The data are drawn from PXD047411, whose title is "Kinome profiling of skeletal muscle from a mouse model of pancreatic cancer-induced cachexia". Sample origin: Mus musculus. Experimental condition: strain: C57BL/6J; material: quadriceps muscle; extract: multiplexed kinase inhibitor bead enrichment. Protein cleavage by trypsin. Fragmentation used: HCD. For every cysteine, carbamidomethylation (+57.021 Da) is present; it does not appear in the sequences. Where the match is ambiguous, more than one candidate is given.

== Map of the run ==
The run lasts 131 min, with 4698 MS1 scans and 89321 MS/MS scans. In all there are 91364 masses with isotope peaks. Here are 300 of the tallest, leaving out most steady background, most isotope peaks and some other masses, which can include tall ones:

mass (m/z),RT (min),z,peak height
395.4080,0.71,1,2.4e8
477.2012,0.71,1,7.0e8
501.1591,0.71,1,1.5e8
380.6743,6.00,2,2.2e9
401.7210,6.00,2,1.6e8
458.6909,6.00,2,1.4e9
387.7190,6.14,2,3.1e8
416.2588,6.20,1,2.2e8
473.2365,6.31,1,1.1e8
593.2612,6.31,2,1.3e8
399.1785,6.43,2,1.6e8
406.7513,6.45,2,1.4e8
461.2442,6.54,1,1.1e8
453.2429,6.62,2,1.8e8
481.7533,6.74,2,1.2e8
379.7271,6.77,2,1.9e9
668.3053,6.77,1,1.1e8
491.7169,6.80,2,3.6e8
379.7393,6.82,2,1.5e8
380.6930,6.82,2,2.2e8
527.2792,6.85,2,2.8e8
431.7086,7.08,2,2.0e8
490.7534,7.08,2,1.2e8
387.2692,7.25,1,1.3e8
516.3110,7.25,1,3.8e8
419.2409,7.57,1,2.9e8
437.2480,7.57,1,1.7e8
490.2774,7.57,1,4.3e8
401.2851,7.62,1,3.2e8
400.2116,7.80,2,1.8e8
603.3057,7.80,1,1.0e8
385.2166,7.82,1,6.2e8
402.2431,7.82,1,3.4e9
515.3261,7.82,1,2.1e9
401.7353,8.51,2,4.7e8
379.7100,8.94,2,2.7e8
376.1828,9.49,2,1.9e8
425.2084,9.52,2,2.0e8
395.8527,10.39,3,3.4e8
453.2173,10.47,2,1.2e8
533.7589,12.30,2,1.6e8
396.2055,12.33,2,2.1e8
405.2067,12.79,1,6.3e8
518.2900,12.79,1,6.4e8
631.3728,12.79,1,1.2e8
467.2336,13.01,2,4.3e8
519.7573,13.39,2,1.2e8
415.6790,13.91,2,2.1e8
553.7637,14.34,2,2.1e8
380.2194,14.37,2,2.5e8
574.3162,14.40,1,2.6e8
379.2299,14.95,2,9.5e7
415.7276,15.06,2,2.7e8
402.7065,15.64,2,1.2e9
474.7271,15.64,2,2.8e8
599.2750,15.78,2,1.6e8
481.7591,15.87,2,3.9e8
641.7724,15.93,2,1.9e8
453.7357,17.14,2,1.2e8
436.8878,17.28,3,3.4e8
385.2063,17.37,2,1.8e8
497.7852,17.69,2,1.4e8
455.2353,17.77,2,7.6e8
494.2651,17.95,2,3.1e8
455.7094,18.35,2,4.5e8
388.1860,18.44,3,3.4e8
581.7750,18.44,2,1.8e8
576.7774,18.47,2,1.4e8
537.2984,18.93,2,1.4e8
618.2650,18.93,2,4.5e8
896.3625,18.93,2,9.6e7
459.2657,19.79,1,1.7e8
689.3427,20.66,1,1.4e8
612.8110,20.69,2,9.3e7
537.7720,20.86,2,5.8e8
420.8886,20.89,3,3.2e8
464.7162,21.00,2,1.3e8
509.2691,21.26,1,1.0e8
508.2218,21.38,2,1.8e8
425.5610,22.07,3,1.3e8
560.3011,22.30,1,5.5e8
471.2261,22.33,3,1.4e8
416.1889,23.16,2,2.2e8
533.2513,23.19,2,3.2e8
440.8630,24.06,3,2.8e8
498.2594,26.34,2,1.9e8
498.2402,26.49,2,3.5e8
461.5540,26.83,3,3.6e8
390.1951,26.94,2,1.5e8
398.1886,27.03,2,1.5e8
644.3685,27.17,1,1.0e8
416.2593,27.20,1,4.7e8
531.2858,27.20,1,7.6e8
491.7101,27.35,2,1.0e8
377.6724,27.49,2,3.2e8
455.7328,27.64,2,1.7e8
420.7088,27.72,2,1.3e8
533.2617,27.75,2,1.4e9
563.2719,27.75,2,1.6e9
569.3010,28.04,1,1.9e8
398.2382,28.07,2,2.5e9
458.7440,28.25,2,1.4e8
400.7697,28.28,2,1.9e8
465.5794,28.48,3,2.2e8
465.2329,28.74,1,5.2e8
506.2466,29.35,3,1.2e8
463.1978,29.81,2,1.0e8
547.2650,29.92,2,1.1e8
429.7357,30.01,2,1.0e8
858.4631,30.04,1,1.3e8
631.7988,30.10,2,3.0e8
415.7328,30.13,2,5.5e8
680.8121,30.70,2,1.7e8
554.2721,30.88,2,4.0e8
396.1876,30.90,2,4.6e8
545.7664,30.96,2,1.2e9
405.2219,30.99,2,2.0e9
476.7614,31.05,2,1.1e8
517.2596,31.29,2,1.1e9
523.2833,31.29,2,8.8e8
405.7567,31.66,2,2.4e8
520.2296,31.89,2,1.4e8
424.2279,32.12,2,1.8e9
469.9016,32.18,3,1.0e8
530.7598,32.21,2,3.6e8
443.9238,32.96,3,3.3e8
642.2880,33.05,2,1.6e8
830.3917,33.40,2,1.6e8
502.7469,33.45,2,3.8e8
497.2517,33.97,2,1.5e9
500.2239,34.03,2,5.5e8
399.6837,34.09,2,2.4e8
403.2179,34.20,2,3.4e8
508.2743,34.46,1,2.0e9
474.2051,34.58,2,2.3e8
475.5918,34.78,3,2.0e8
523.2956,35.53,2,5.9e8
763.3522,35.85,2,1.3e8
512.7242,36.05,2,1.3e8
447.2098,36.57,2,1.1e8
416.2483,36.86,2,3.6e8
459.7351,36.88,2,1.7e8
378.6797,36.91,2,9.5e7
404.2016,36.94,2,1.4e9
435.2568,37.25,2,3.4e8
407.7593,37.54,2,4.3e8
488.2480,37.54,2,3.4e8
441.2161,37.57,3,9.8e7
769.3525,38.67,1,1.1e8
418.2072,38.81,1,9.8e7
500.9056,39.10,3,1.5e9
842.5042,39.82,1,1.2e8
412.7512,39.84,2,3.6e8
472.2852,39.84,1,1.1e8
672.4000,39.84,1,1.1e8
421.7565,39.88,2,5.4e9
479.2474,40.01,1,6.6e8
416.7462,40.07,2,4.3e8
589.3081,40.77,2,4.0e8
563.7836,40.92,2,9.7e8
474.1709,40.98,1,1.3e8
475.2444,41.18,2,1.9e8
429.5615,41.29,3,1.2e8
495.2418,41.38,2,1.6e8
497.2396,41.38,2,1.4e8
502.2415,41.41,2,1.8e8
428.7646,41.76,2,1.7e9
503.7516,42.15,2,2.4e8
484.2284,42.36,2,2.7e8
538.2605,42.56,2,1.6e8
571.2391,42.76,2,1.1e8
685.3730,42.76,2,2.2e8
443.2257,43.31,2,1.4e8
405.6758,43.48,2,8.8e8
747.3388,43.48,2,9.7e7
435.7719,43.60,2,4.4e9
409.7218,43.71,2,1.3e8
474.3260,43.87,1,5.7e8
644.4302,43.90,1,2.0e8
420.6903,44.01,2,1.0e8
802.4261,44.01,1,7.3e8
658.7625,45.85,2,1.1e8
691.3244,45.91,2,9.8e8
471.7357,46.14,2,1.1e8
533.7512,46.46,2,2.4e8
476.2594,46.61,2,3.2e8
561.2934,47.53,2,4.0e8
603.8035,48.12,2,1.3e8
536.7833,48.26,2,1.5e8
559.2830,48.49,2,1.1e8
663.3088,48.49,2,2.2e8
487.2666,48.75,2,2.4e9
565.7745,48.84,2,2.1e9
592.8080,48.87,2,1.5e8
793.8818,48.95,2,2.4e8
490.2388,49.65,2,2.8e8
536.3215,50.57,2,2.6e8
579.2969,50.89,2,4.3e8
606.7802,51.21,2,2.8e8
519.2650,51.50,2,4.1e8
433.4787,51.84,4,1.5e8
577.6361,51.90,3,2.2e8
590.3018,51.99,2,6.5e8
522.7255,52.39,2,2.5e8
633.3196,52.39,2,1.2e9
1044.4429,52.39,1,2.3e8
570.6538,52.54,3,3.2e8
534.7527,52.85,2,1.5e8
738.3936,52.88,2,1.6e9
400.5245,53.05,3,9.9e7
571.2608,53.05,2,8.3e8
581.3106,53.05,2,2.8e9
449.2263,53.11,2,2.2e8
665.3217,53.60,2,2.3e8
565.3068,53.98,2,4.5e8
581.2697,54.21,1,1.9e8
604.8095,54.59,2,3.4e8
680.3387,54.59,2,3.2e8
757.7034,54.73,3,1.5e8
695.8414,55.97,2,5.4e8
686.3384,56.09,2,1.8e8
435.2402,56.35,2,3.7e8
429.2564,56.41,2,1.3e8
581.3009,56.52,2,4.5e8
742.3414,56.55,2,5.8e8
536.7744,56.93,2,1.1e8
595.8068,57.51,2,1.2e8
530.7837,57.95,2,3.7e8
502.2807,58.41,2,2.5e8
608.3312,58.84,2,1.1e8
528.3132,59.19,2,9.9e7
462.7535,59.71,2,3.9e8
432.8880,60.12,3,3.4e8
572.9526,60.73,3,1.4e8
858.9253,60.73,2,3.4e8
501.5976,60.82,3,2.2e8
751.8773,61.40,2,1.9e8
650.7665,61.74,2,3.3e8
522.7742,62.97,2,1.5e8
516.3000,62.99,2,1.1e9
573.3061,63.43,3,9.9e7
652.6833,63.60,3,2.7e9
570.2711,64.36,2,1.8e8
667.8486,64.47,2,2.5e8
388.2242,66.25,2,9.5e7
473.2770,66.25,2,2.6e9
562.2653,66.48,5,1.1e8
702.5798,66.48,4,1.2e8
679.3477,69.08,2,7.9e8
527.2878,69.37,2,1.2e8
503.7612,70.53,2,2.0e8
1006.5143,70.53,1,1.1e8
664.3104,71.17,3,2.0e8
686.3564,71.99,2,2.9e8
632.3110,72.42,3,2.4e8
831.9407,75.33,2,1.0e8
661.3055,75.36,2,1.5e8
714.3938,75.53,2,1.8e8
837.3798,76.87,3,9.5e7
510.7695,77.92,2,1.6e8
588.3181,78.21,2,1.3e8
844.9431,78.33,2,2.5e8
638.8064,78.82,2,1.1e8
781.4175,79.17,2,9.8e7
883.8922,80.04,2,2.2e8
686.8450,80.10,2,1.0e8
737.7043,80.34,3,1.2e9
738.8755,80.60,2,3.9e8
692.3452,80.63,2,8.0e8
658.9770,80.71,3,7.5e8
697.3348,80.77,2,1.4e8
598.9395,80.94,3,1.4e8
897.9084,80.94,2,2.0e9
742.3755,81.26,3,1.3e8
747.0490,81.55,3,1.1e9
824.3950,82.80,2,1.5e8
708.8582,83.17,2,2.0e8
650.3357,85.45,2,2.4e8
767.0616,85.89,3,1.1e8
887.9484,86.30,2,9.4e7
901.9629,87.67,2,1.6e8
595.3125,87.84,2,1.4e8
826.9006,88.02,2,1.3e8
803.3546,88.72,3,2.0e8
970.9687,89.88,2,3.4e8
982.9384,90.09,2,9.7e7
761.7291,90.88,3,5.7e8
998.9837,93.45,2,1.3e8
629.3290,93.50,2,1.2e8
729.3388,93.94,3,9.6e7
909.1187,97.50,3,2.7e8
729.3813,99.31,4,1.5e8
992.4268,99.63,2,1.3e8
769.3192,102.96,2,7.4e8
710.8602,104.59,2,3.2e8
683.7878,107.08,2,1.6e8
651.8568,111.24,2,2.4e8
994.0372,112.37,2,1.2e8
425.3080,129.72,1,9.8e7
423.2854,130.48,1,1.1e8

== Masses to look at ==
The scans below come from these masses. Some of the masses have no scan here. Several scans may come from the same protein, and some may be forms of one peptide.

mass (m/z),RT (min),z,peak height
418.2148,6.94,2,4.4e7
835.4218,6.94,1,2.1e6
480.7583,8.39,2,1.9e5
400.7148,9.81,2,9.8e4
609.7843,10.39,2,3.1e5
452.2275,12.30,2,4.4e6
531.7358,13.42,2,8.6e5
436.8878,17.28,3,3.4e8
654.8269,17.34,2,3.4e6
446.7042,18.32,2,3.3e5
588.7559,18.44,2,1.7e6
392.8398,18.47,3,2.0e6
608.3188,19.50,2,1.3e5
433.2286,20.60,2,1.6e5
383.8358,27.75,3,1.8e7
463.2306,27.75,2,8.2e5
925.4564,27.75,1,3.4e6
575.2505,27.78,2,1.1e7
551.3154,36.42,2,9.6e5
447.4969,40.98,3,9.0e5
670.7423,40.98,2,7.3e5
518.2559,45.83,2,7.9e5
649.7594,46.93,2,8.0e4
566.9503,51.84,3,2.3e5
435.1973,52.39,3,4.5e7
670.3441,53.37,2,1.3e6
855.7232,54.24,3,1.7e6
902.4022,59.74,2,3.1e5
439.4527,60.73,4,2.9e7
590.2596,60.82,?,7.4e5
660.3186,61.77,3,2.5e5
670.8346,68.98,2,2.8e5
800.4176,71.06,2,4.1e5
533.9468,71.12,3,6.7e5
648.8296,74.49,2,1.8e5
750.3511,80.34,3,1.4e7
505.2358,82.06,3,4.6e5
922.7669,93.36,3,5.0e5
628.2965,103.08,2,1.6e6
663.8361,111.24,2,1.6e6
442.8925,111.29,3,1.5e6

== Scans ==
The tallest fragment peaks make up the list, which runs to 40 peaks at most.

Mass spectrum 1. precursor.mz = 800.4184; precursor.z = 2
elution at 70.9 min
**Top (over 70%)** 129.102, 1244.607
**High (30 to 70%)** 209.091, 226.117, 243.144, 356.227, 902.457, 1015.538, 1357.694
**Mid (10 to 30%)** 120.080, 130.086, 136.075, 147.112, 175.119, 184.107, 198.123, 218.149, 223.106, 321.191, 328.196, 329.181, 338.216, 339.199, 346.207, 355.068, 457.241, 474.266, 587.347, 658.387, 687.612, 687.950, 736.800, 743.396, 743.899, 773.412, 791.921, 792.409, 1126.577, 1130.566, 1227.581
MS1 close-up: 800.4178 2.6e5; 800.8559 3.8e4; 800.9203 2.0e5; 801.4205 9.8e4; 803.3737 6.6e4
Shortlist:
  NKLNDLEDALQQAK, very strong, 99%
Fragment ions:
ion	m/z
y1-H2O	129.102
y1-NH3	130.086
y1	147.112
y2	218.149
b2-NH3	226.117
b2	243.144
y3-H2O	328.196
y3-NH3	329.181
b3-H2O	338.216
b3-NH3	339.199
y3	346.207
b3	356.227
y4-NH3	457.241
y4	474.266
y5	587.347
y6	658.387
y13++	743.396
y13++ isotope	743.899
y7	773.412
y8	902.457
y9	1015.538
b10	1126.577
y10	1130.566
y11-NH3	1227.581
y11	1244.607
y12	1357.694

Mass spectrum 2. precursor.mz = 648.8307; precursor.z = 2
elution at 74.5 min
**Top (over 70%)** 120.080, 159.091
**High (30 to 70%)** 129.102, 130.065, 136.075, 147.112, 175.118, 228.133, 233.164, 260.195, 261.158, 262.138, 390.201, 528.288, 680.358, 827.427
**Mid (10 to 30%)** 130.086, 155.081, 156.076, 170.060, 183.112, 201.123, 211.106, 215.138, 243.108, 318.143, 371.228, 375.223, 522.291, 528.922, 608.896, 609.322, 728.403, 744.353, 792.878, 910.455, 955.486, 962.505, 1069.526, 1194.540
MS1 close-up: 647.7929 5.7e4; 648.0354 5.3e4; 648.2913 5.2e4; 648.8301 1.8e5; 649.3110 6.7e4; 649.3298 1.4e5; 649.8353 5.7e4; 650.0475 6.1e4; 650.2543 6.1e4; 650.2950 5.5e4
Shortlist:
  LNNQFASFIDK, very strong, 99%
Fragment ions:
ion	m/z
F immonium	120.080
y1-H2O	129.102
y1-NH3	130.086
y1	147.112
b2-NH3	211.106
b2	228.133
int(FI-CO)	233.164
int(NQ)	243.108
int(FI)	261.158
y2	262.138
y3	375.223
y4	522.291
y5	609.322
y6	680.358
y7	827.427
y8	955.486
y9	1069.526

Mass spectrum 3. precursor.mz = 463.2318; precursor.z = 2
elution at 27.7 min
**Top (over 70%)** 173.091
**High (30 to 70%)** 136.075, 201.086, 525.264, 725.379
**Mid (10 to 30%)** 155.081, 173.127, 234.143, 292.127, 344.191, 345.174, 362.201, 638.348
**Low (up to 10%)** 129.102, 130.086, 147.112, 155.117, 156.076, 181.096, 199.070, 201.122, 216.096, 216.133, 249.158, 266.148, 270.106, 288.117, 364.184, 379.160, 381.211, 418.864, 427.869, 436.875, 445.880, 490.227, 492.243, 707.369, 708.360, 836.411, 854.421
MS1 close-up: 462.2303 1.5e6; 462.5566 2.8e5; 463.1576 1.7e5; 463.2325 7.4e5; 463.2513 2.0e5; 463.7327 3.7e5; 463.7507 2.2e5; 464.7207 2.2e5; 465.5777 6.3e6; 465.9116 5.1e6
Shortlist:
  AESLYQSK, very strong, 99%
Fragment ions:
ion	m/z
y1-H2O	129.102
y1-NH3	130.086
Y immonium	136.075
y1	147.112
a2	173.091
int(SL-CO)	173.127
b2	201.086
int(SL)	201.122
int(QS)	216.096
y2-H2O	216.133
y2	234.143
b3-H2O	270.106
b3	288.117
int(YQ)	292.127
y3-H2O	344.191
y3-NH3	345.174
y3	362.201
int(SLY)	364.184
int(YQS)	379.160
int(SLYQ)	492.243
y4	525.264
y5	638.348
y6-H2O	707.369
y6	725.379
y7-H2O	836.411
y7	854.421

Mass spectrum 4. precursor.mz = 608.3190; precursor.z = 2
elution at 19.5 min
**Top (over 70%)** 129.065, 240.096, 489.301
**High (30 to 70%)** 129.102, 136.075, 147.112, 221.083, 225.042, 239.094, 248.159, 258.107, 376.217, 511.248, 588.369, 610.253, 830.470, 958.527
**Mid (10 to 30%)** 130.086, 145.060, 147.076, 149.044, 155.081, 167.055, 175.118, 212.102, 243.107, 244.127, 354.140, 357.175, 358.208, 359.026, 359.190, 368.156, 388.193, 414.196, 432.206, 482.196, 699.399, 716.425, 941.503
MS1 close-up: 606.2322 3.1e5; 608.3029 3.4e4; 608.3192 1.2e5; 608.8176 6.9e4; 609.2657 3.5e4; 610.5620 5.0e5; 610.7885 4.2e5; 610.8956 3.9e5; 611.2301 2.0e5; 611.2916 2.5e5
Shortlist:
  EQQNQVLQTK, very strong, 99%
Fragment ions:
ion	m/z
y1-H2O	129.102
y1-NH3	130.086
y1	147.112
b2-H2O	240.096
int(QN)	243.107
y2	248.159
b2	258.107
y3-H2O	358.208
y3-NH3	359.190
b3-H2O	368.156
y3	376.217
b4-H2O	482.196
y4	489.301
y5	588.369
b5-H2O	610.253
y6-NH3	699.399
y6	716.425
y7	830.470
y8-NH3	941.503
y8	958.527

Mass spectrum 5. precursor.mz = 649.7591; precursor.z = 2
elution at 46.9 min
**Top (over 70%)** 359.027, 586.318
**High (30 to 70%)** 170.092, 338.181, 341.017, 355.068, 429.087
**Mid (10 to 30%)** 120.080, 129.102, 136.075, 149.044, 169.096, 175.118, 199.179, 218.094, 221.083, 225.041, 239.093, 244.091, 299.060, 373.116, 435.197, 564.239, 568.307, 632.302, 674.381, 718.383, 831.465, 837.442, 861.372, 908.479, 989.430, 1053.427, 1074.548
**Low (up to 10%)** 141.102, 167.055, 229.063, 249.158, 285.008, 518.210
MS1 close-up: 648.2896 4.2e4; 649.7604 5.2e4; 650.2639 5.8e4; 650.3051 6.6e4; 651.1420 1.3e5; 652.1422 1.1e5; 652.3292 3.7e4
Shortlist:
  NMQDM[Oxidation]VED[Dehydrated]YR, strong, 85%
Fragment ions:
ion	m/z
Y immonium	136.075
y1	175.118
a2	218.094
b2-NH3	229.063
y2	338.181
y3	435.197
y8-H2O++	518.210
y4	564.239
y7-CH4SO	861.372
y8-CH4SO	989.430
y8	1053.427

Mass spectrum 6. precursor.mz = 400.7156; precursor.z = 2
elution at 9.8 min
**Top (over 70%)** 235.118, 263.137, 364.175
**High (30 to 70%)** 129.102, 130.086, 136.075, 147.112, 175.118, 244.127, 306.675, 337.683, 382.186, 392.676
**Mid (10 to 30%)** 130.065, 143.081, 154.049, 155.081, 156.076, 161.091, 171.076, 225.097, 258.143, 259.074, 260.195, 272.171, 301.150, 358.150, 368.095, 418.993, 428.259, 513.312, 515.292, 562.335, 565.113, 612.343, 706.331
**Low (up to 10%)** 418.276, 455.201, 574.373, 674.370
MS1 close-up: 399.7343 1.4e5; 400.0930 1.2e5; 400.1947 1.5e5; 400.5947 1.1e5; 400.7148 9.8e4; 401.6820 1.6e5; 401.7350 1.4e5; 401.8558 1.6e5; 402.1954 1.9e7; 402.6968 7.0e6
Shortlist: none found

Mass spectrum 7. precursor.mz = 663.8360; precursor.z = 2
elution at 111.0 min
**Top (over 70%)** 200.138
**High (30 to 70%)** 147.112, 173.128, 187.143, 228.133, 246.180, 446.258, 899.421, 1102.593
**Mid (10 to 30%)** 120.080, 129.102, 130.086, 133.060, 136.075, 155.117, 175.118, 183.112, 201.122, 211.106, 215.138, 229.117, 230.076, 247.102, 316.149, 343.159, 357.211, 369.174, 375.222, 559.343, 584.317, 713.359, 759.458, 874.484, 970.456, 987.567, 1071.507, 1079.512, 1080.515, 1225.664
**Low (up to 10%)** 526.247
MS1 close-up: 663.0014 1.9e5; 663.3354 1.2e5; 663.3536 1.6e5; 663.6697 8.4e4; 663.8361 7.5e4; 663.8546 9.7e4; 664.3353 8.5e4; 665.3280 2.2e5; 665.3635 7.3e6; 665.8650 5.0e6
Shortlist:
  SLDLDSIIAEVK and an aluminium ion in place of three protons (+23.958 Da), position not fixed by the fragments, strong, 90%
Fragment ions:
ion	m/z
y1-H2O	129.102
y1-NH3	130.086
y1	147.112
a2	173.128
b2-H2O	183.112
b2	201.122
y2	246.180
int(LDS)	316.149
y3-H2O	357.211
y3	375.222
y4	446.258
y5	559.343
y7	759.458
y8	874.484
y9	987.567

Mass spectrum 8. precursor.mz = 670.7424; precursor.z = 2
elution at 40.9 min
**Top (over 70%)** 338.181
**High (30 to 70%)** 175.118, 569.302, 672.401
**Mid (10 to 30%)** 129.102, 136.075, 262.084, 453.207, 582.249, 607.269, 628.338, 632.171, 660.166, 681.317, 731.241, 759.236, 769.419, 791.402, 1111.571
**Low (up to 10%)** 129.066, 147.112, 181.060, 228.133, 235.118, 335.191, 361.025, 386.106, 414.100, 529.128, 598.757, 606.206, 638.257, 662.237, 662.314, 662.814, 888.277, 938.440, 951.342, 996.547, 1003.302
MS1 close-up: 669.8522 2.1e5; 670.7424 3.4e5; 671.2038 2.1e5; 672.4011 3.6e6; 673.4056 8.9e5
Shortlist:
  NM[Oxidation]QDMVEDYR plus an aluminium ion in place of three protons (+23.958 Da), site not determined, strong, 90%
Fragment ions:
ion	m/z
Y immonium	136.075
y1	175.118
b2	262.084
y2	338.181
y3	453.207
b4	529.128
y4	582.249
a5	632.171
b5	660.166
y5	681.317
a6	731.241
b6	759.236
b7	888.277
y7	951.342
b8	1003.302

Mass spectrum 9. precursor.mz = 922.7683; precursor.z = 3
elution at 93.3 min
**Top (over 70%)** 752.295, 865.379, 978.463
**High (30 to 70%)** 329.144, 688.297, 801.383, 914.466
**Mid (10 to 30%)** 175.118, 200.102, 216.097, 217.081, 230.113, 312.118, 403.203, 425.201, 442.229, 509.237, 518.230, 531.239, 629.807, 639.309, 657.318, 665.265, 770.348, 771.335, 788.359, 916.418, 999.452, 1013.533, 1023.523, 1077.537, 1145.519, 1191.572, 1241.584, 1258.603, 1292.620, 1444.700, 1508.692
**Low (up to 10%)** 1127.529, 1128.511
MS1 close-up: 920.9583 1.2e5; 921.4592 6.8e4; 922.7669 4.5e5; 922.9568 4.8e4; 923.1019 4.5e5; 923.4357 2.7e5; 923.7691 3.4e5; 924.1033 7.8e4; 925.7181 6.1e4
Shortlist:
  QAELSQMQTQISETNVILSM[Oxidation]DNNR, very strong, 99%
Fragment ions:
ion	m/z
y1	175.118
b2	200.102
int(SQ)	216.097
int(SE)	217.081
int(QT)	230.113
b3-NH3	312.118
b3	329.144
y3	403.203
b4-NH3	425.201
b4	442.229
y4	518.230
b6-H2O	639.309
b6	657.318
y5	665.265
y6-CH4SO	688.297
y6	752.295
b7-H2O	770.348
b7-NH3	771.335
b7	788.359
y7-CH4SO	801.383
y7	865.379
y8-CH4SO	914.466
b8	916.418
y8	978.463
b9-H2O	999.452
y9-CH4SO	1013.533
y9	1077.537
b10	1145.519
y10	1191.572
b11-NH3	1241.584
b11	1258.603
y11	1292.620
y13-CH4SO	1444.700
y13	1508.692

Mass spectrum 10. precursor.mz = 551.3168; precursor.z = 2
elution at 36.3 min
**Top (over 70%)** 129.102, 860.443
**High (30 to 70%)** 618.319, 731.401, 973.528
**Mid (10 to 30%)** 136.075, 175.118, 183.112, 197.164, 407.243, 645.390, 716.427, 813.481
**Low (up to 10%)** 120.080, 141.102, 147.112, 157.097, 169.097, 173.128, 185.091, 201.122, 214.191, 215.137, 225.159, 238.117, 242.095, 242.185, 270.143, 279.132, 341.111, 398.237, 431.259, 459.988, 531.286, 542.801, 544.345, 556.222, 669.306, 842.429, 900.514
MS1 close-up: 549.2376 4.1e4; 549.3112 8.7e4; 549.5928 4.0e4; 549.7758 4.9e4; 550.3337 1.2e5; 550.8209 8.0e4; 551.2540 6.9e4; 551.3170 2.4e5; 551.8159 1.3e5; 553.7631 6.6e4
Shortlist:
  KIEISELNR, very strong, 99%
Fragment ions:
ion	m/z
int(IS-CO)	173.128
y1	175.118
int(IS-H2O)	183.112
int(IS)	201.122
a2	214.191
b2-NH3	225.159
b2	242.185
y4	531.286
prec-NH3++	542.801
y5	618.319
y6	731.401
y7-H2O	842.429
y7	860.443
y8	973.528

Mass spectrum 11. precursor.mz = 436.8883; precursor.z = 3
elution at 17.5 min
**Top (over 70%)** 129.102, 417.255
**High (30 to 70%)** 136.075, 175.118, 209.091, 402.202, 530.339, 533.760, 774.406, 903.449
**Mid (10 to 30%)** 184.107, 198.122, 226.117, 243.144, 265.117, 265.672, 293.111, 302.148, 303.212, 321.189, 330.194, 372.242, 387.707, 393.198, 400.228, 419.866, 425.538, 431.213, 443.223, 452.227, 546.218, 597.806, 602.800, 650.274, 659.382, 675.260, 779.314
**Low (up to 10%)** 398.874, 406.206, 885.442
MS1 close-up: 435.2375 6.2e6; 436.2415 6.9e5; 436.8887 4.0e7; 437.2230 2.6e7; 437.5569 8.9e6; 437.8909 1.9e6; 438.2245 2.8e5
Shortlist:
  NKYEDEINKR, very strong, 99%
Fragment ions:
ion	m/z
Y immonium	136.075
y1	175.118
b2-NH3	226.117
b2	243.144
int(YE-CO)	265.117
y4++	265.672
int(YE)	293.111
y2	303.212
y5-H2O++	321.189
y5++	330.194
y6++	387.707
y9+++	398.874
y3-NH3	400.228
b3	406.206
y3	417.255
prec-NH3+++	431.213
y7-H2O++	443.223
y7++	452.227
y4	530.339
y8++	533.760
y9++	597.806
b5	650.274
y5	659.382
y6	774.406
b6	779.314
y7-H2O	885.442
y7	903.449

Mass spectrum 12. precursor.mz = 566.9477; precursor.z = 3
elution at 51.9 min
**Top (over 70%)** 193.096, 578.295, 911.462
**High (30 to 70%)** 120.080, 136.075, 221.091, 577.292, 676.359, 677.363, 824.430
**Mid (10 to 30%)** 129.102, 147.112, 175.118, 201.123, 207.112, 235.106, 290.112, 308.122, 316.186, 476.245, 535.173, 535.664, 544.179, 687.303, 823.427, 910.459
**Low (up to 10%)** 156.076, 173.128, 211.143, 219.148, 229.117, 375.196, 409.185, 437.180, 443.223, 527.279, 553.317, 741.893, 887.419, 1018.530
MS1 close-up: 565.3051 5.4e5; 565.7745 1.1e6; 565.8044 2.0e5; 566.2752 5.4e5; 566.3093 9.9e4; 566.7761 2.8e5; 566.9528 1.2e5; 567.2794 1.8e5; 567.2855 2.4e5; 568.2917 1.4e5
Shortlist:
  QISNLQQSISD[Dehydrated]AEQR, very weak, 25%
  QISNLQQSIS[Dehydrated]DAEQR, very weak, 5%
  QISNLQQSISDAE[Dehydrated]QR, very weak, 5%
The doubt is over which residue is modified.
Fragment ions (top candidate):
ion	m/z
y1	175.118
b4	443.223
y6	687.303
y8	887.419

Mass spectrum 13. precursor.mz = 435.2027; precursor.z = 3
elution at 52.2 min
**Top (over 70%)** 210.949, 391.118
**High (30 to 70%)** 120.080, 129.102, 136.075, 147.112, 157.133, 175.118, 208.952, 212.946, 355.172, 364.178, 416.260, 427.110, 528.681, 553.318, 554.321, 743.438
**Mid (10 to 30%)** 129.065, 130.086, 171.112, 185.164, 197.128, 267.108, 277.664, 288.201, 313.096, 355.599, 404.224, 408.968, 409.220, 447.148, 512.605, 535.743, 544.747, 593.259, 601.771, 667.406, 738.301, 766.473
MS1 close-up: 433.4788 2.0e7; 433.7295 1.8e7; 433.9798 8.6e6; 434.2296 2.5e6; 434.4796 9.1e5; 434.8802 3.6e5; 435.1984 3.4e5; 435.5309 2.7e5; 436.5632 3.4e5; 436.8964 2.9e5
Shortlist:
  TNAENEFVTIK with a potassium ion in place of a proton (+37.956 Da); the site is not settled, very weak, 25%
Fragment ions:
ion	m/z
F immonium	120.080
y1-H2O	129.102
y1-NH3	130.086
y1	147.112
y9-H2O++	535.743
y9++	544.747
y10-NH3++	593.259
y10++	601.771

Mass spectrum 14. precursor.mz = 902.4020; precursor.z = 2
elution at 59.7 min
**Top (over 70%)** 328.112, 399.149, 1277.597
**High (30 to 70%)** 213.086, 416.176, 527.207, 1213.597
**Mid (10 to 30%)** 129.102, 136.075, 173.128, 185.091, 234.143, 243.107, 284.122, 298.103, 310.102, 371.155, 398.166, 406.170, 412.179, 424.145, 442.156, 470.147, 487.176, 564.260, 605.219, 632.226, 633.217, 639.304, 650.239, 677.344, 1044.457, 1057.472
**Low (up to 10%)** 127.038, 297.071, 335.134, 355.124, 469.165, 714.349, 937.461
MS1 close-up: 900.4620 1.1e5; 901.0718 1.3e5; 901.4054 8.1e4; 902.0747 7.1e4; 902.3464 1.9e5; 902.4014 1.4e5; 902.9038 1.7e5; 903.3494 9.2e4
Shortlist:
  DPEGQPGGELM[Oxidation]LGGTDSK, strong, 90%
Fragment ions:
ion	m/z
y1-H2O	129.102
a2	185.091
b2	213.086
y2	234.143
int(PEG)	284.122
a4	371.155
b4	399.149
int(PEGQ)	412.179
b5	527.207
y6	564.260
y13++	639.304
y7	677.344
y9	937.461
y13-CH4SO	1213.597
y13	1277.597

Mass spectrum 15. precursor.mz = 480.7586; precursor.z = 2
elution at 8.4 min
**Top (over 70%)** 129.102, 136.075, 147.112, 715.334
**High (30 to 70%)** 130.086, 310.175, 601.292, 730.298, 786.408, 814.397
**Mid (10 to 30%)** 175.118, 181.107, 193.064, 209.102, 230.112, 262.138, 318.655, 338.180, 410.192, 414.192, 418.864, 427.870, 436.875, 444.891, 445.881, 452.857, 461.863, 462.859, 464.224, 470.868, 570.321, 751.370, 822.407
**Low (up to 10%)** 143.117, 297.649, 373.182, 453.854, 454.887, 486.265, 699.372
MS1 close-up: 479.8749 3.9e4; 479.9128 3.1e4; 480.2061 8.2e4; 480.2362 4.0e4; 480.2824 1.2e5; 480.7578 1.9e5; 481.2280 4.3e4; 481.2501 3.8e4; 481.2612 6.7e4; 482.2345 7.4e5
Shortlist:
  RSEIDNVK, very strong, 99%
Fragment ions:
ion	m/z
y1-H2O	129.102
y1-NH3	130.086
y1	147.112
b3	373.182
b4	486.265
y5-H2O	570.321
b5	601.292
b6	715.334
a7	786.408
b7	814.397

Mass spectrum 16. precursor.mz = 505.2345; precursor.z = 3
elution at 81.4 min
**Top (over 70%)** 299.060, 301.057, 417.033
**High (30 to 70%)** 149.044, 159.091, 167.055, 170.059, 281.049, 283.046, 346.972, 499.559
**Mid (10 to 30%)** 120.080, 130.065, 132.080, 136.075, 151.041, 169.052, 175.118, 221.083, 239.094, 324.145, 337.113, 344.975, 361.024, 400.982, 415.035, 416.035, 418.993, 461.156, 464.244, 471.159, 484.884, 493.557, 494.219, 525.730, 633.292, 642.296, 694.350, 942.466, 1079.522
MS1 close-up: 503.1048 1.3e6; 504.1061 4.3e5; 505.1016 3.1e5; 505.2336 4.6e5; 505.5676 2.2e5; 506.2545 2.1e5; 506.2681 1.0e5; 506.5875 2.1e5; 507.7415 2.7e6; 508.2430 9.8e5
Shortlist: not identified

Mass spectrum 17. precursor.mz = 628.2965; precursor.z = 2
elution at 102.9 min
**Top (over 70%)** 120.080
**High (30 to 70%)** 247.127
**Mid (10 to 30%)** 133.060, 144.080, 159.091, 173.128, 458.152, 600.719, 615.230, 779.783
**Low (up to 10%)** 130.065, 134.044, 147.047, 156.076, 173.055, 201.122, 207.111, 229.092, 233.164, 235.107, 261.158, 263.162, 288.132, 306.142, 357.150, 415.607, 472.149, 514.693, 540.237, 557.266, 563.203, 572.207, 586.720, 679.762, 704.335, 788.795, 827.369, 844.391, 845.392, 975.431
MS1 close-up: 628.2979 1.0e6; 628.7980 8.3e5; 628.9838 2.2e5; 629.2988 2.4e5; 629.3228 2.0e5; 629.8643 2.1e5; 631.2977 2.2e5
Shortlist:
  SLNNQFASFID, very strong, 99%
Fragment ions:
ion	m/z
F immonium	120.080
y1	134.044
a2	173.128
b2	201.122
int(SF-CO)	207.111
int(NN)	229.092
int(FI-CO)	233.164
int(SF)	235.107
y2	247.127
int(FI)	261.158
int(FAS-H2O)	288.132
int(FAS)	306.142
int(NNQ)	357.150
b5-NH3	540.237
b5	557.266
b6	704.335
b8-H2O	844.391

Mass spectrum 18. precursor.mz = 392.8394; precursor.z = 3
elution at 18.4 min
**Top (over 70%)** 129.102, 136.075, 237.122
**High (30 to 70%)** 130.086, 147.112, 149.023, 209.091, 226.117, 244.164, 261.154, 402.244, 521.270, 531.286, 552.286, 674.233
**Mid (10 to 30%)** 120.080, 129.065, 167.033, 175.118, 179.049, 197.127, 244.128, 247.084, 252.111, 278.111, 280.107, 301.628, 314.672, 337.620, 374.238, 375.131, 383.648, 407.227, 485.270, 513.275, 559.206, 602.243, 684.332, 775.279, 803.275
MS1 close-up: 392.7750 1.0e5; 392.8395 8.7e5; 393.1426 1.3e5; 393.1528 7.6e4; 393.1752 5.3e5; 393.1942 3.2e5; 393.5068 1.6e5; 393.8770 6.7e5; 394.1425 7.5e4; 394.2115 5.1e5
Shortlist:
  NKYEDEINK and an aluminium ion in place of three protons (+23.958 Da), position not fixed by the fragments, strong, 90%
Fragment ions:
ion	m/z
y1-H2O	129.102
y1-NH3	130.086
Y immonium	136.075
y1	147.112
b2-NH3	226.117
y2-NH3	244.128
y2	261.154
b4++	280.107
b5++	337.620
y3	374.238
y4-H2O	485.270
b4	559.206
b5	674.233
a6	775.279
b6	803.275

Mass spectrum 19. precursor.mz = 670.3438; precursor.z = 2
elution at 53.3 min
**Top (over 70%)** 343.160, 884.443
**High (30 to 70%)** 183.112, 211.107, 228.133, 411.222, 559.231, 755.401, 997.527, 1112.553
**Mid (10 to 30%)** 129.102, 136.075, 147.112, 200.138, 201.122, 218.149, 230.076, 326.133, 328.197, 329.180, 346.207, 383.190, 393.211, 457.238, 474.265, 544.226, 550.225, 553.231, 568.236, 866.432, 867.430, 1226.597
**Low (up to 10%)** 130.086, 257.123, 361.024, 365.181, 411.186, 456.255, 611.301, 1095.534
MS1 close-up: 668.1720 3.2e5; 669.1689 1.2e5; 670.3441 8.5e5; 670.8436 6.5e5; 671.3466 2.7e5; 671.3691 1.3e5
Relative to scan 1, the neutral mass is about 260.15 Da lighter. Shared peaks include that scan's y1, y2, y3 and y4. Moved by the same mass: that scan's y9 to 755.401 (y7 here).
Shortlist:
  LNDLED[Dehydrated]ALQQAK, strong, 85%
Fragment ions:
ion	m/z
y1-H2O	129.102
y1-NH3	130.086
y1	147.112
a2	200.138
y2-NH3	201.122
b2-NH3	211.107
y2	218.149
b2	228.133
int(ND)	230.076
int(QQ)	257.123
b3-NH3	326.133
y3-H2O	328.197
y3-NH3	329.180
b3	343.160
y3	346.207
int(LED[Dehydrated]A)	411.186
y4-H2O	456.255
y4-NH3	457.238
y4	474.265
y7	755.401
y8	884.443
y9	997.527
y10-NH3	1095.534
y10	1112.553
y11	1226.597

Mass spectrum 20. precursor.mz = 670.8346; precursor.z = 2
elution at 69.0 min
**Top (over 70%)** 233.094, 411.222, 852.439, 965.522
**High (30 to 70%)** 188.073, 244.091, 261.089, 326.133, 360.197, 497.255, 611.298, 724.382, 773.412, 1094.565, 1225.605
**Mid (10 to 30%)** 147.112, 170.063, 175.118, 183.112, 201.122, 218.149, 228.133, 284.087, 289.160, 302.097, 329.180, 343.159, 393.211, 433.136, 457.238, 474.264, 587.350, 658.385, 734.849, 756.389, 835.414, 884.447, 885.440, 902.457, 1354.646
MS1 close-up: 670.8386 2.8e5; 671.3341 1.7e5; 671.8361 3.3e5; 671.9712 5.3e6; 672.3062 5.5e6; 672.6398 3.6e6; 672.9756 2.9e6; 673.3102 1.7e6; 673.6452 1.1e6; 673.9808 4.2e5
Shortlist: unidentified

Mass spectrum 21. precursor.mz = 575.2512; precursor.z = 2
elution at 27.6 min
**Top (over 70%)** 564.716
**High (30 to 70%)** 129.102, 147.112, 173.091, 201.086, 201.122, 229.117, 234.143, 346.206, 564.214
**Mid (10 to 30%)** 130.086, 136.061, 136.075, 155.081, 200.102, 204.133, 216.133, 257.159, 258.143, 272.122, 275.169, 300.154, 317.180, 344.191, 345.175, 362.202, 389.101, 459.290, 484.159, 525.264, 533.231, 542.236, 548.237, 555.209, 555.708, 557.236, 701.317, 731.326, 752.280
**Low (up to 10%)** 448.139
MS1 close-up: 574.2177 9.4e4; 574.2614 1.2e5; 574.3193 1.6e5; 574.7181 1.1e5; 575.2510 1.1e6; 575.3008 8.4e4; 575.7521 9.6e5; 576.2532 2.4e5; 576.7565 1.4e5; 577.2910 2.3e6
Relative to scan 3, the neutral mass is about 224.04 Da heavier. The two peak together, so the shorter may have broken off the longer in the ion source. Recurring here: that scan's b2, y1, y2, y3 and y4.
Shortlist:
  AEAESLYQSK and an aluminium ion in place of three protons (+23.958 Da), position not fixed by the fragments, strong, 90%
Fragment ions:
ion	m/z
y1-H2O	129.102
y1-NH3	130.086
Y immonium	136.075
y1	147.112
a2	173.091
b2	201.086
y2-H2O	216.133
y2	234.143
b3	272.122
y3-H2O	344.191
y3-NH3	345.175
y3	362.202
y4	525.264

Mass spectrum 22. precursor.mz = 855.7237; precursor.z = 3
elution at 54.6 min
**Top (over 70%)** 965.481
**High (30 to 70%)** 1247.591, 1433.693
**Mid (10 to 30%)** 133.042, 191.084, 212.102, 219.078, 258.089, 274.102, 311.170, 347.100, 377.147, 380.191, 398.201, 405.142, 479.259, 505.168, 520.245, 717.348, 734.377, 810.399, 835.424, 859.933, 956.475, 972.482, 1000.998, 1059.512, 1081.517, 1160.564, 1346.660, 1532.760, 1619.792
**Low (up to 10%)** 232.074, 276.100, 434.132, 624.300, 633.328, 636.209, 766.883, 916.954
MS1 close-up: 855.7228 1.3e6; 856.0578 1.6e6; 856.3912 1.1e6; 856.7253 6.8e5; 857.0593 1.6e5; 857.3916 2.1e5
Shortlist:
  MSGECAPNVSVSVSTSHTTISGGGSR, very strong, 99%
Fragment ions:
ion	m/z
C(cam) immonium	133.042
a2	191.084
int(PN)	212.102
b2	219.078
int(CA)	232.074
b3-H2O	258.089
int(SGE)	274.102
b3	276.100
int(PNV)	311.170
int(GEC)	347.100
a4	377.147
int(PNVS)	398.201
b4	405.142
int(SGEC)	434.132
y6	520.245
y13++	624.300
y7	633.328
b6	636.209
y15++	717.348
y8	734.377
y16++	766.883
y17++	810.399
y9	835.424
y18++	859.933
y19++	916.954
y20-H2O++	956.475
y20++	965.481
y10	972.482
y21++	1000.998
y11	1059.512
y12	1160.564
y13	1247.591
y14	1346.660
y15	1433.693
y16	1532.760
y17	1619.792

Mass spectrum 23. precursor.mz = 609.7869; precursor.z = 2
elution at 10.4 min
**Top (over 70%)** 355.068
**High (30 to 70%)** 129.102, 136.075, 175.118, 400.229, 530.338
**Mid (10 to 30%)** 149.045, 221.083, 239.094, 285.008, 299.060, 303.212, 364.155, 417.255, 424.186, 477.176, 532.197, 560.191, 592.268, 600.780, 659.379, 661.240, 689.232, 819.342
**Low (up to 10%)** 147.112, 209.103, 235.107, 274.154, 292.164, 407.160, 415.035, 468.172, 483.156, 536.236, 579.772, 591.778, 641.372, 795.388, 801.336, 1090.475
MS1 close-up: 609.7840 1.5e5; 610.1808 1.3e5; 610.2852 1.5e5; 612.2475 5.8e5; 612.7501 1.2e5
Against scan 11, this peptide measures about 90.08 Da lighter. Shared peaks include that scan's y1, y2, y3, y4 and y5. Shifted by that mass: that scan's b5 to 560.191 (b4 here), b6 to 689.232 (b5 here).
Shortlist:
  KYEDEINKR with an aluminium ion in place of three protons (+23.958 Da); the site is not settled, strong, 90%
Fragment ions:
ion	m/z
Y immonium	136.075
y1	175.118
b2-H2O	274.154
b2	292.164
y2	303.212
y3-NH3	400.229
y3	417.255
y4	530.338
a4	532.197
b4	560.191
prec-H2O++	600.780
y5-H2O	641.372
y5	659.379
a5	661.240
b5	689.232
y8	1090.475

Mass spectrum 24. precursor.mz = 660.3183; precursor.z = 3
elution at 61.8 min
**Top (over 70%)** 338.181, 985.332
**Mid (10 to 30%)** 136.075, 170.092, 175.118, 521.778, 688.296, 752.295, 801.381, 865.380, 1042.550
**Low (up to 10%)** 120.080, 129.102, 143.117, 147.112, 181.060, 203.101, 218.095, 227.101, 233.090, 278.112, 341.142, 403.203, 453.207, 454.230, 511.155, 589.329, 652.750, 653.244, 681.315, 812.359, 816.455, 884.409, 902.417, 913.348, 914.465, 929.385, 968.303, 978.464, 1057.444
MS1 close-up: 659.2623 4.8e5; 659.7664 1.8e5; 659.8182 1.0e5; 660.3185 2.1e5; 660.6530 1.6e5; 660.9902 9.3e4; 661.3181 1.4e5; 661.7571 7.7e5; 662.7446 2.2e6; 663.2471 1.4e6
Against scan 9, this peptide measures about 787.35 Da lighter. The peaks in common include scan 9's y1, y3, y6, y7 and y8.
Shortlist:
  QTQISETNVILSM[Oxidation]DNNR, strong, 90%
Fragment ions:
ion	m/z
y1	175.118
b3-NH3	341.142
y3	403.203
b4-NH3	454.230
y6-CH4SO	688.296
y6	752.295
y7-CH4SO	801.381
y7	865.380
b8-H2O	884.409
b8	902.417
y8-CH4SO	914.465
y8	978.464

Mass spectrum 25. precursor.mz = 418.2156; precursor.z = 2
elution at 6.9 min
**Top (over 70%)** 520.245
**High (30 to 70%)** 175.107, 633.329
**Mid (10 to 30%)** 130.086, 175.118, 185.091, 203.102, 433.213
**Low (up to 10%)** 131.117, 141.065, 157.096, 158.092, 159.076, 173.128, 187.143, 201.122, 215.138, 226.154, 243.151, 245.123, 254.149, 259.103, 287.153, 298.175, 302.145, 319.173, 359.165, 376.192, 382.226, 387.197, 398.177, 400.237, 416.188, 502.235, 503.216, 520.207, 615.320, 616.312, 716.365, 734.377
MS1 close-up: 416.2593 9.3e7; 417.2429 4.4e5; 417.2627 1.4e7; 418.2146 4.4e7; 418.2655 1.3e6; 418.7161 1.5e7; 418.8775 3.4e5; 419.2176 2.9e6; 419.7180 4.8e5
Against scan 22, the neutral mass is about 1729.73 Da lighter. Shared peaks include that scan's y6, y7 and y8.
Shortlist:
  TTISGGGSR, very strong, 99%
Fragment ions:
ion	m/z
y1-NH3	158.092
int(IS-CO)	173.128
a2	175.107
y1	175.118
b2-H2O	185.091
int(TI-CO)	187.143
int(IS)	201.122
b2	203.102
int(TI)	215.138
y2-NH3	245.123
int(SGGG)	259.103
b3-H2O	298.175
y3-NH3	302.145
y3	319.173
y4-NH3	359.165
y4	376.192
y5-NH3	416.188
y5	433.213
y6-H2O	502.235
y6-NH3	503.216
y6	520.245
y7-H2O	615.320
y7	633.329
y8-H2O	716.365
y8	734.377

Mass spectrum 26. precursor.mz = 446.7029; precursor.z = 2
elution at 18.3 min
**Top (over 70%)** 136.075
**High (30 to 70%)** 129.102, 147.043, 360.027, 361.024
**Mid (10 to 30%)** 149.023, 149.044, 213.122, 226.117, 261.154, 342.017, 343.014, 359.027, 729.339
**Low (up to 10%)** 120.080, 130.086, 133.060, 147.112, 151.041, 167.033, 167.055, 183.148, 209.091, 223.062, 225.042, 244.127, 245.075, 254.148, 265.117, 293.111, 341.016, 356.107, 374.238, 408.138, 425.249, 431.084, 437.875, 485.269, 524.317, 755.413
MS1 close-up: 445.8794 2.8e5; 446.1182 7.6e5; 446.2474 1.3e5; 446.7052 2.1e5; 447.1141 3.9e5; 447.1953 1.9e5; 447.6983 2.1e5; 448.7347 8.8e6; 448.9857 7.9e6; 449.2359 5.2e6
Compared with scan 18, this peptide measures about 284.11 Da lighter. Recurring here: that scan's y1, y2 and y3.
Shortlist:
  YEDE[Dehydrated]INK, moderate, 80%
  YED[Dehydrated]EINK, very weak, 10%
The doubt is over which residue is modified.
Fragment ions (top candidate):
ion	m/z
y1-H2O	129.102
y1-NH3	130.086
Y immonium	136.075
y1	147.112
y2-NH3	244.127
y2	261.154
a2	265.117
b2	293.111
int(EDE[Dehydrated])	356.107
y3	374.238
b3	408.138
y4	485.269
y6	729.339

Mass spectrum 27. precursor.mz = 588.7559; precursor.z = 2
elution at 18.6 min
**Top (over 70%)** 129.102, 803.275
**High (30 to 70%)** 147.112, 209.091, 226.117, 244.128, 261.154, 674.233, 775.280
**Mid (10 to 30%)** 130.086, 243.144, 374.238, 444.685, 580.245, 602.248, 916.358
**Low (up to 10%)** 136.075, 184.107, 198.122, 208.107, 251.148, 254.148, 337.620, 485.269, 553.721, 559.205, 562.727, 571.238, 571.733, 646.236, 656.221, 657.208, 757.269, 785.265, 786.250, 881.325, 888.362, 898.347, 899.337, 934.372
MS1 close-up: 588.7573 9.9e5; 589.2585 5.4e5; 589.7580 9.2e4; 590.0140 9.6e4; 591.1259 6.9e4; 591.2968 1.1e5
Same neutral mass as scan 18, in a different charge state and at about the same time. The peaks in common include scan 18's b4, b5, b5++, b6, y1, y2 and y3.
Shortlist:
  NKYEDEINK with an aluminium ion in place of three protons (+23.958 Da); the site is not settled, strong, 90%
Fragment ions:
ion	m/z
y1-H2O	129.102
y1-NH3	130.086
Y immonium	136.075
y1	147.112
b2-NH3	226.117
b2	243.144
y2-NH3	244.128
y2	261.154
b5++	337.620
y3	374.238
y4-H2O	485.269
b4	559.205
prec-NH3++	580.245
a5	646.236
b5-H2O	656.221
b5-NH3	657.208
b5	674.233
a6	775.280
b6-H2O	785.265
b6-NH3	786.250
b6	803.275
a7	888.362
b7-H2O	898.347
b7-NH3	899.337
b7	916.358
y7	934.372

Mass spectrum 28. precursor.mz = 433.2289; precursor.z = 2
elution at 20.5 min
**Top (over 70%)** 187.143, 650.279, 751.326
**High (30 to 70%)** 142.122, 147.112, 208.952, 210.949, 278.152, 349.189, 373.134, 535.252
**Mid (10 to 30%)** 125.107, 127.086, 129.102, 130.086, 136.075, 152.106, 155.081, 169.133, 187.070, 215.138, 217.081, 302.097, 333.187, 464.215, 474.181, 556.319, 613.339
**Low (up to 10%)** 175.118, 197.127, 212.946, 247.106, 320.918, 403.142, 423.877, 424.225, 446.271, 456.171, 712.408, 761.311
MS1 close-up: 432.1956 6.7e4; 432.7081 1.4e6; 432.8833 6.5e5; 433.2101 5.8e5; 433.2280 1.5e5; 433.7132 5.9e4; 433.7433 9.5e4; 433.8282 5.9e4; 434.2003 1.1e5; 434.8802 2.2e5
Shortlist:
  FGSQLSAR, weak, 40%
  QYQIASR, very weak, 20%
More than one sequence is compatible with the scan.
Fragment ions (top candidate):
ion	m/z
y1	175.118
y3	333.187
prec-H2O++	424.225
y4	446.271
y5-H2O	556.319
Probably co-isolated: LTDADAMK/2 at m/z 432.71, with y1 147.112, b2 215.138, y2 278.152, y3 349.189, y4 464.215, y5 535.252, y6 650.279, y7 751.326

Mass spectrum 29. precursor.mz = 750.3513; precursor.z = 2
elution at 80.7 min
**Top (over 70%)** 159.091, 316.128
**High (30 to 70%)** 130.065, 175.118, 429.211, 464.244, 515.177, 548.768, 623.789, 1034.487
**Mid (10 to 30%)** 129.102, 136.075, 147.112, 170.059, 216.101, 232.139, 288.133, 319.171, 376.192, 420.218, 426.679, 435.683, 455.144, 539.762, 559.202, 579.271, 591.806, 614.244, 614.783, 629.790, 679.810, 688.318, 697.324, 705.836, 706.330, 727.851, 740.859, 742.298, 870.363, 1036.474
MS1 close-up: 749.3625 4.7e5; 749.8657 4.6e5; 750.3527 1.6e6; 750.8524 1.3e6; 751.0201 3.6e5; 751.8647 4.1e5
Shortlist: not identified

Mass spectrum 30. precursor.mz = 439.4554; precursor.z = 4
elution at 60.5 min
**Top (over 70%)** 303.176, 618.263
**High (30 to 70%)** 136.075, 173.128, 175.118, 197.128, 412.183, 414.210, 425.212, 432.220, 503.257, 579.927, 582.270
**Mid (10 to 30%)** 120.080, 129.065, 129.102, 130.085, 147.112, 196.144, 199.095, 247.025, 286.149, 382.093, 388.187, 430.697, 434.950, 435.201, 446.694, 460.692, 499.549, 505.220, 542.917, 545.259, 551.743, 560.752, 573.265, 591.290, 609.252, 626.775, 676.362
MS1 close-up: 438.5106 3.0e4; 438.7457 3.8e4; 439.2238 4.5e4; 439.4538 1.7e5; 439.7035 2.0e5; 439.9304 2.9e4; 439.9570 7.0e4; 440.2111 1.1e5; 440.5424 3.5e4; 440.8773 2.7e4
Shortlist:
  QISNLQQSISDAEQR + a potassium ion in place of a proton (+37.956 Da) (site open), weak, 40%
Fragment ions:
ion	m/z
y1	175.118
y2-NH3	286.149
y2	303.176
y3-H2O	414.210
b4-H2O	425.212
y3	432.220
prec-H2O++++	434.950
prec-NH3++++	435.201
y4	503.257

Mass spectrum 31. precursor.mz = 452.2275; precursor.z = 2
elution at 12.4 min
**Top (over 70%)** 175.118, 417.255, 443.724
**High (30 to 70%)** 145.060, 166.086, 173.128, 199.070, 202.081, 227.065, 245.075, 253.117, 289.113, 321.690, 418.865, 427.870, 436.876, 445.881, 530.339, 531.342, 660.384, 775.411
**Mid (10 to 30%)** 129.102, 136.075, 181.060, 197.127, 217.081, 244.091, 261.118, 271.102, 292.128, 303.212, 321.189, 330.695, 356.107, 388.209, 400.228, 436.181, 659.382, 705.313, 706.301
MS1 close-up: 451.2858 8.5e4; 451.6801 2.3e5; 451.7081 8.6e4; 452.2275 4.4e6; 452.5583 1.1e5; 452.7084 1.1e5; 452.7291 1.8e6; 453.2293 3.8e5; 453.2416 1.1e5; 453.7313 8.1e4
Compared with scan 11, this peptide measures about 405.20 Da lighter. Shared peaks include that scan's y1, y2, y3, y4 and y5. Moved by the same mass: scan 11's b5 to 245.075 (b2 here).
Shortlist:
  EDEINKR, very strong, 99%
Fragment ions:
ion	m/z
y1	175.118
a2	217.081
b2-H2O	227.065
b2	245.075
y2	303.212
y5-H2O++	321.189
b3-H2O	356.107
y3-NH3	400.228
y3	417.255
y4	530.339
y5	659.382

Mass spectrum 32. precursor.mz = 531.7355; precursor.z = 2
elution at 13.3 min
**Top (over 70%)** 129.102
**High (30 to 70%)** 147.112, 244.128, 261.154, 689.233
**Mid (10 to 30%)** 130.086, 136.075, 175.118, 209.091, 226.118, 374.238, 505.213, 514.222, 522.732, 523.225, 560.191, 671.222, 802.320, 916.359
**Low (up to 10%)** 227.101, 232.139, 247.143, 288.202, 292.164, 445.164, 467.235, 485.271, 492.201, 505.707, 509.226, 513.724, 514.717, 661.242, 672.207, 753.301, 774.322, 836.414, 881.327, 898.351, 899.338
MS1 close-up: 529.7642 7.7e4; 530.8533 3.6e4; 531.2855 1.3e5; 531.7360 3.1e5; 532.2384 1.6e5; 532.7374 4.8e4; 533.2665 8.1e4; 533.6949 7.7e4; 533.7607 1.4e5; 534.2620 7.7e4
Shortlist: not identified

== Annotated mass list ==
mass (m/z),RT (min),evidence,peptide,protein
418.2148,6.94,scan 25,TTISGGGSR,"KRT1 of Homo sapiens (or a close relative), a contaminant"
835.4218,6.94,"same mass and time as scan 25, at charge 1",TTISGGGSR,"KRT1 of Homo sapiens (or a close relative), a contaminant"
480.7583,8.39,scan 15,RSEIDNVK,"KRT1 of Homo sapiens (or a close relative), a contaminant"
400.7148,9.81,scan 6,unlabelled,-
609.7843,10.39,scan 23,KYEDEINKR with an aluminium ion in place of three protons (+23.958 Da); the site is not settled,"KRT1 of Homo sapiens (or a close relative), a contaminant"
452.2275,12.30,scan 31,EDEINKR,"KRT1 of Homo sapiens (or a close relative), a contaminant"
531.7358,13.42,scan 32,unlabelled,-
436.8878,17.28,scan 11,NKYEDEINKR,"KRT1 of Homo sapiens (or a close relative), a contaminant"
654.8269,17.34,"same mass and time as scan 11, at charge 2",NKYEDEINKR,"KRT1 of Homo sapiens (or a close relative), a contaminant"
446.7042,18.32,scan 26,YEDE[Dehydrated]INK (site uncertain),"KRT1 of Homo sapiens (or a close relative), a contaminant"
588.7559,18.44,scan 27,"NKYEDEINK and an aluminium ion in place of three protons (+23.958 Da), position not fixed by the fragments","KRT1 of Homo sapiens (or a close relative), a contaminant"
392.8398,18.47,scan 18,"NKYEDEINK, carrying an aluminium ion in place of three protons (+23.958 Da) at an undetermined site","KRT1 of Homo sapiens (or a close relative), a contaminant"
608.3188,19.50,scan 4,EQQNQVLQTK,"KRT1 of Homo sapiens (or a close relative), a contaminant"
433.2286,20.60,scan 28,FGSQLSAR (only a guess),-
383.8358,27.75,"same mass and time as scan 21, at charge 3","AEAESLYQSK and an aluminium ion in place of three protons (+23.958 Da), position not fixed by the fragments","KRT1 of Homo sapiens (or a close relative), a contaminant"
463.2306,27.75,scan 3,AESLYQSK,"KRT1 of Homo sapiens (or a close relative), a contaminant"
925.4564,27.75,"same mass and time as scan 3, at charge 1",AESLYQSK,"KRT1 of Homo sapiens (or a close relative), a contaminant"
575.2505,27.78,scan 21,"AEAESLYQSK and an aluminium ion in place of three protons (+23.958 Da), position not fixed by the fragments","KRT1 of Homo sapiens (or a close relative), a contaminant"
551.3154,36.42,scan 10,KIEISELNR,"KRT1 of Homo sapiens (or a close relative), a contaminant"
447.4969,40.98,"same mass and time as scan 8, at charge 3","NM[Oxidation]QDMVEDYR, carrying an aluminium ion in place of three protons (+23.958 Da) at an undetermined site","KRT1 of Homo sapiens (or a close relative), a contaminant"
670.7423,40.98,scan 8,NM[Oxidation]QDMVEDYR with an aluminium ion in place of three protons (+23.958 Da); the site is not settled,"KRT1 of Homo sapiens (or a close relative), a contaminant"
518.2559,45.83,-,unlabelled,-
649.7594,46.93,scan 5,NMQDM[Oxidation]VED[Dehydrated]YR,"KRT1 of Homo sapiens (or a close relative), a contaminant"
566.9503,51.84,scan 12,QISNLQQSISD[Dehydrated]AEQR (only a guess),"KRT1 of Homo sapiens (or a close relative), a contaminant, if the peptide is right"
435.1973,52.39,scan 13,TNAENEFVTIK with a potassium ion in place of a proton (+37.956 Da); the site is not settled (only a guess),"KRT1 of Homo sapiens (or a close relative), a contaminant, if the peptide is right"
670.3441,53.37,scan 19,LNDLED[Dehydrated]ALQQAK,"KRT1 of Homo sapiens (or a close relative), a contaminant"
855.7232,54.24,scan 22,MSGECAPNVSVSVSTSHTTISGGGSR,"KRT1 of Homo sapiens (or a close relative), a contaminant"
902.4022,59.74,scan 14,DPEGQPGGELM[Oxidation]LGGTDSK,Ctsd
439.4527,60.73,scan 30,"QISNLQQSISDAEQR plus a potassium ion in place of a proton (+37.956 Da), site not determined (only a guess)","KRT1 of Homo sapiens (or a close relative), a contaminant, if the peptide is right"
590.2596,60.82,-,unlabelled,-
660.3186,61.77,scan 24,QTQISETNVILSM[Oxidation]DNNR,"KRT1 of Homo sapiens (or a close relative), a contaminant"
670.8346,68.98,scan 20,unlabelled,-
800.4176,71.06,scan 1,NKLNDLEDALQQAK,"KRT1 of Homo sapiens (or a close relative), a contaminant"
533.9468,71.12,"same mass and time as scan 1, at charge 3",NKLNDLEDALQQAK,"KRT1 of Homo sapiens (or a close relative), a contaminant"
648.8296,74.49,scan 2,LNNQFASFIDK,"KRT1 of Homo sapiens (or a close relative), a contaminant"
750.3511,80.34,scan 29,unlabelled,-
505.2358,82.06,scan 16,unlabelled,-
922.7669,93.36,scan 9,QAELSQMQTQISETNVILSM[Oxidation]DNNR,"KRT1 of Homo sapiens (or a close relative), a contaminant"
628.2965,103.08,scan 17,SLNNQFASFID,"KRT1 of Homo sapiens (or a close relative), a contaminant"
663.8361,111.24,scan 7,SLDLDSIIAEVK + an aluminium ion in place of three protons (+23.958 Da) (site open),"KRT1 of Homo sapiens (or a close relative), a contaminant"
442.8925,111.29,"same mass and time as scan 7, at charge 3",SLDLDSIIAEVK with an aluminium ion in place of three protons (+23.958 Da); the site is not settled,"KRT1 of Homo sapiens (or a close relative), a contaminant"

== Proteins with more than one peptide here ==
- Scans 1, 2, 3, 4, 5, 7, 8, 9, 10, 11, 15, 17, 18, 19, 21, 22, 23, 24, 25, 26, 27 and 31: 20 peptides of Keratin, type II cytoskeletal 1 (KRT1, P04264, Homo sapiens), a common contaminant. These scans cover residues 186-197, 202-211, 258-277, 320-355, 367-376, 395-403, 409-416, 442-455 and 493-518 of its 644 residues. 7 of the peptides could also come from a close relative. Scans 12, 13 and 30 may belong here too.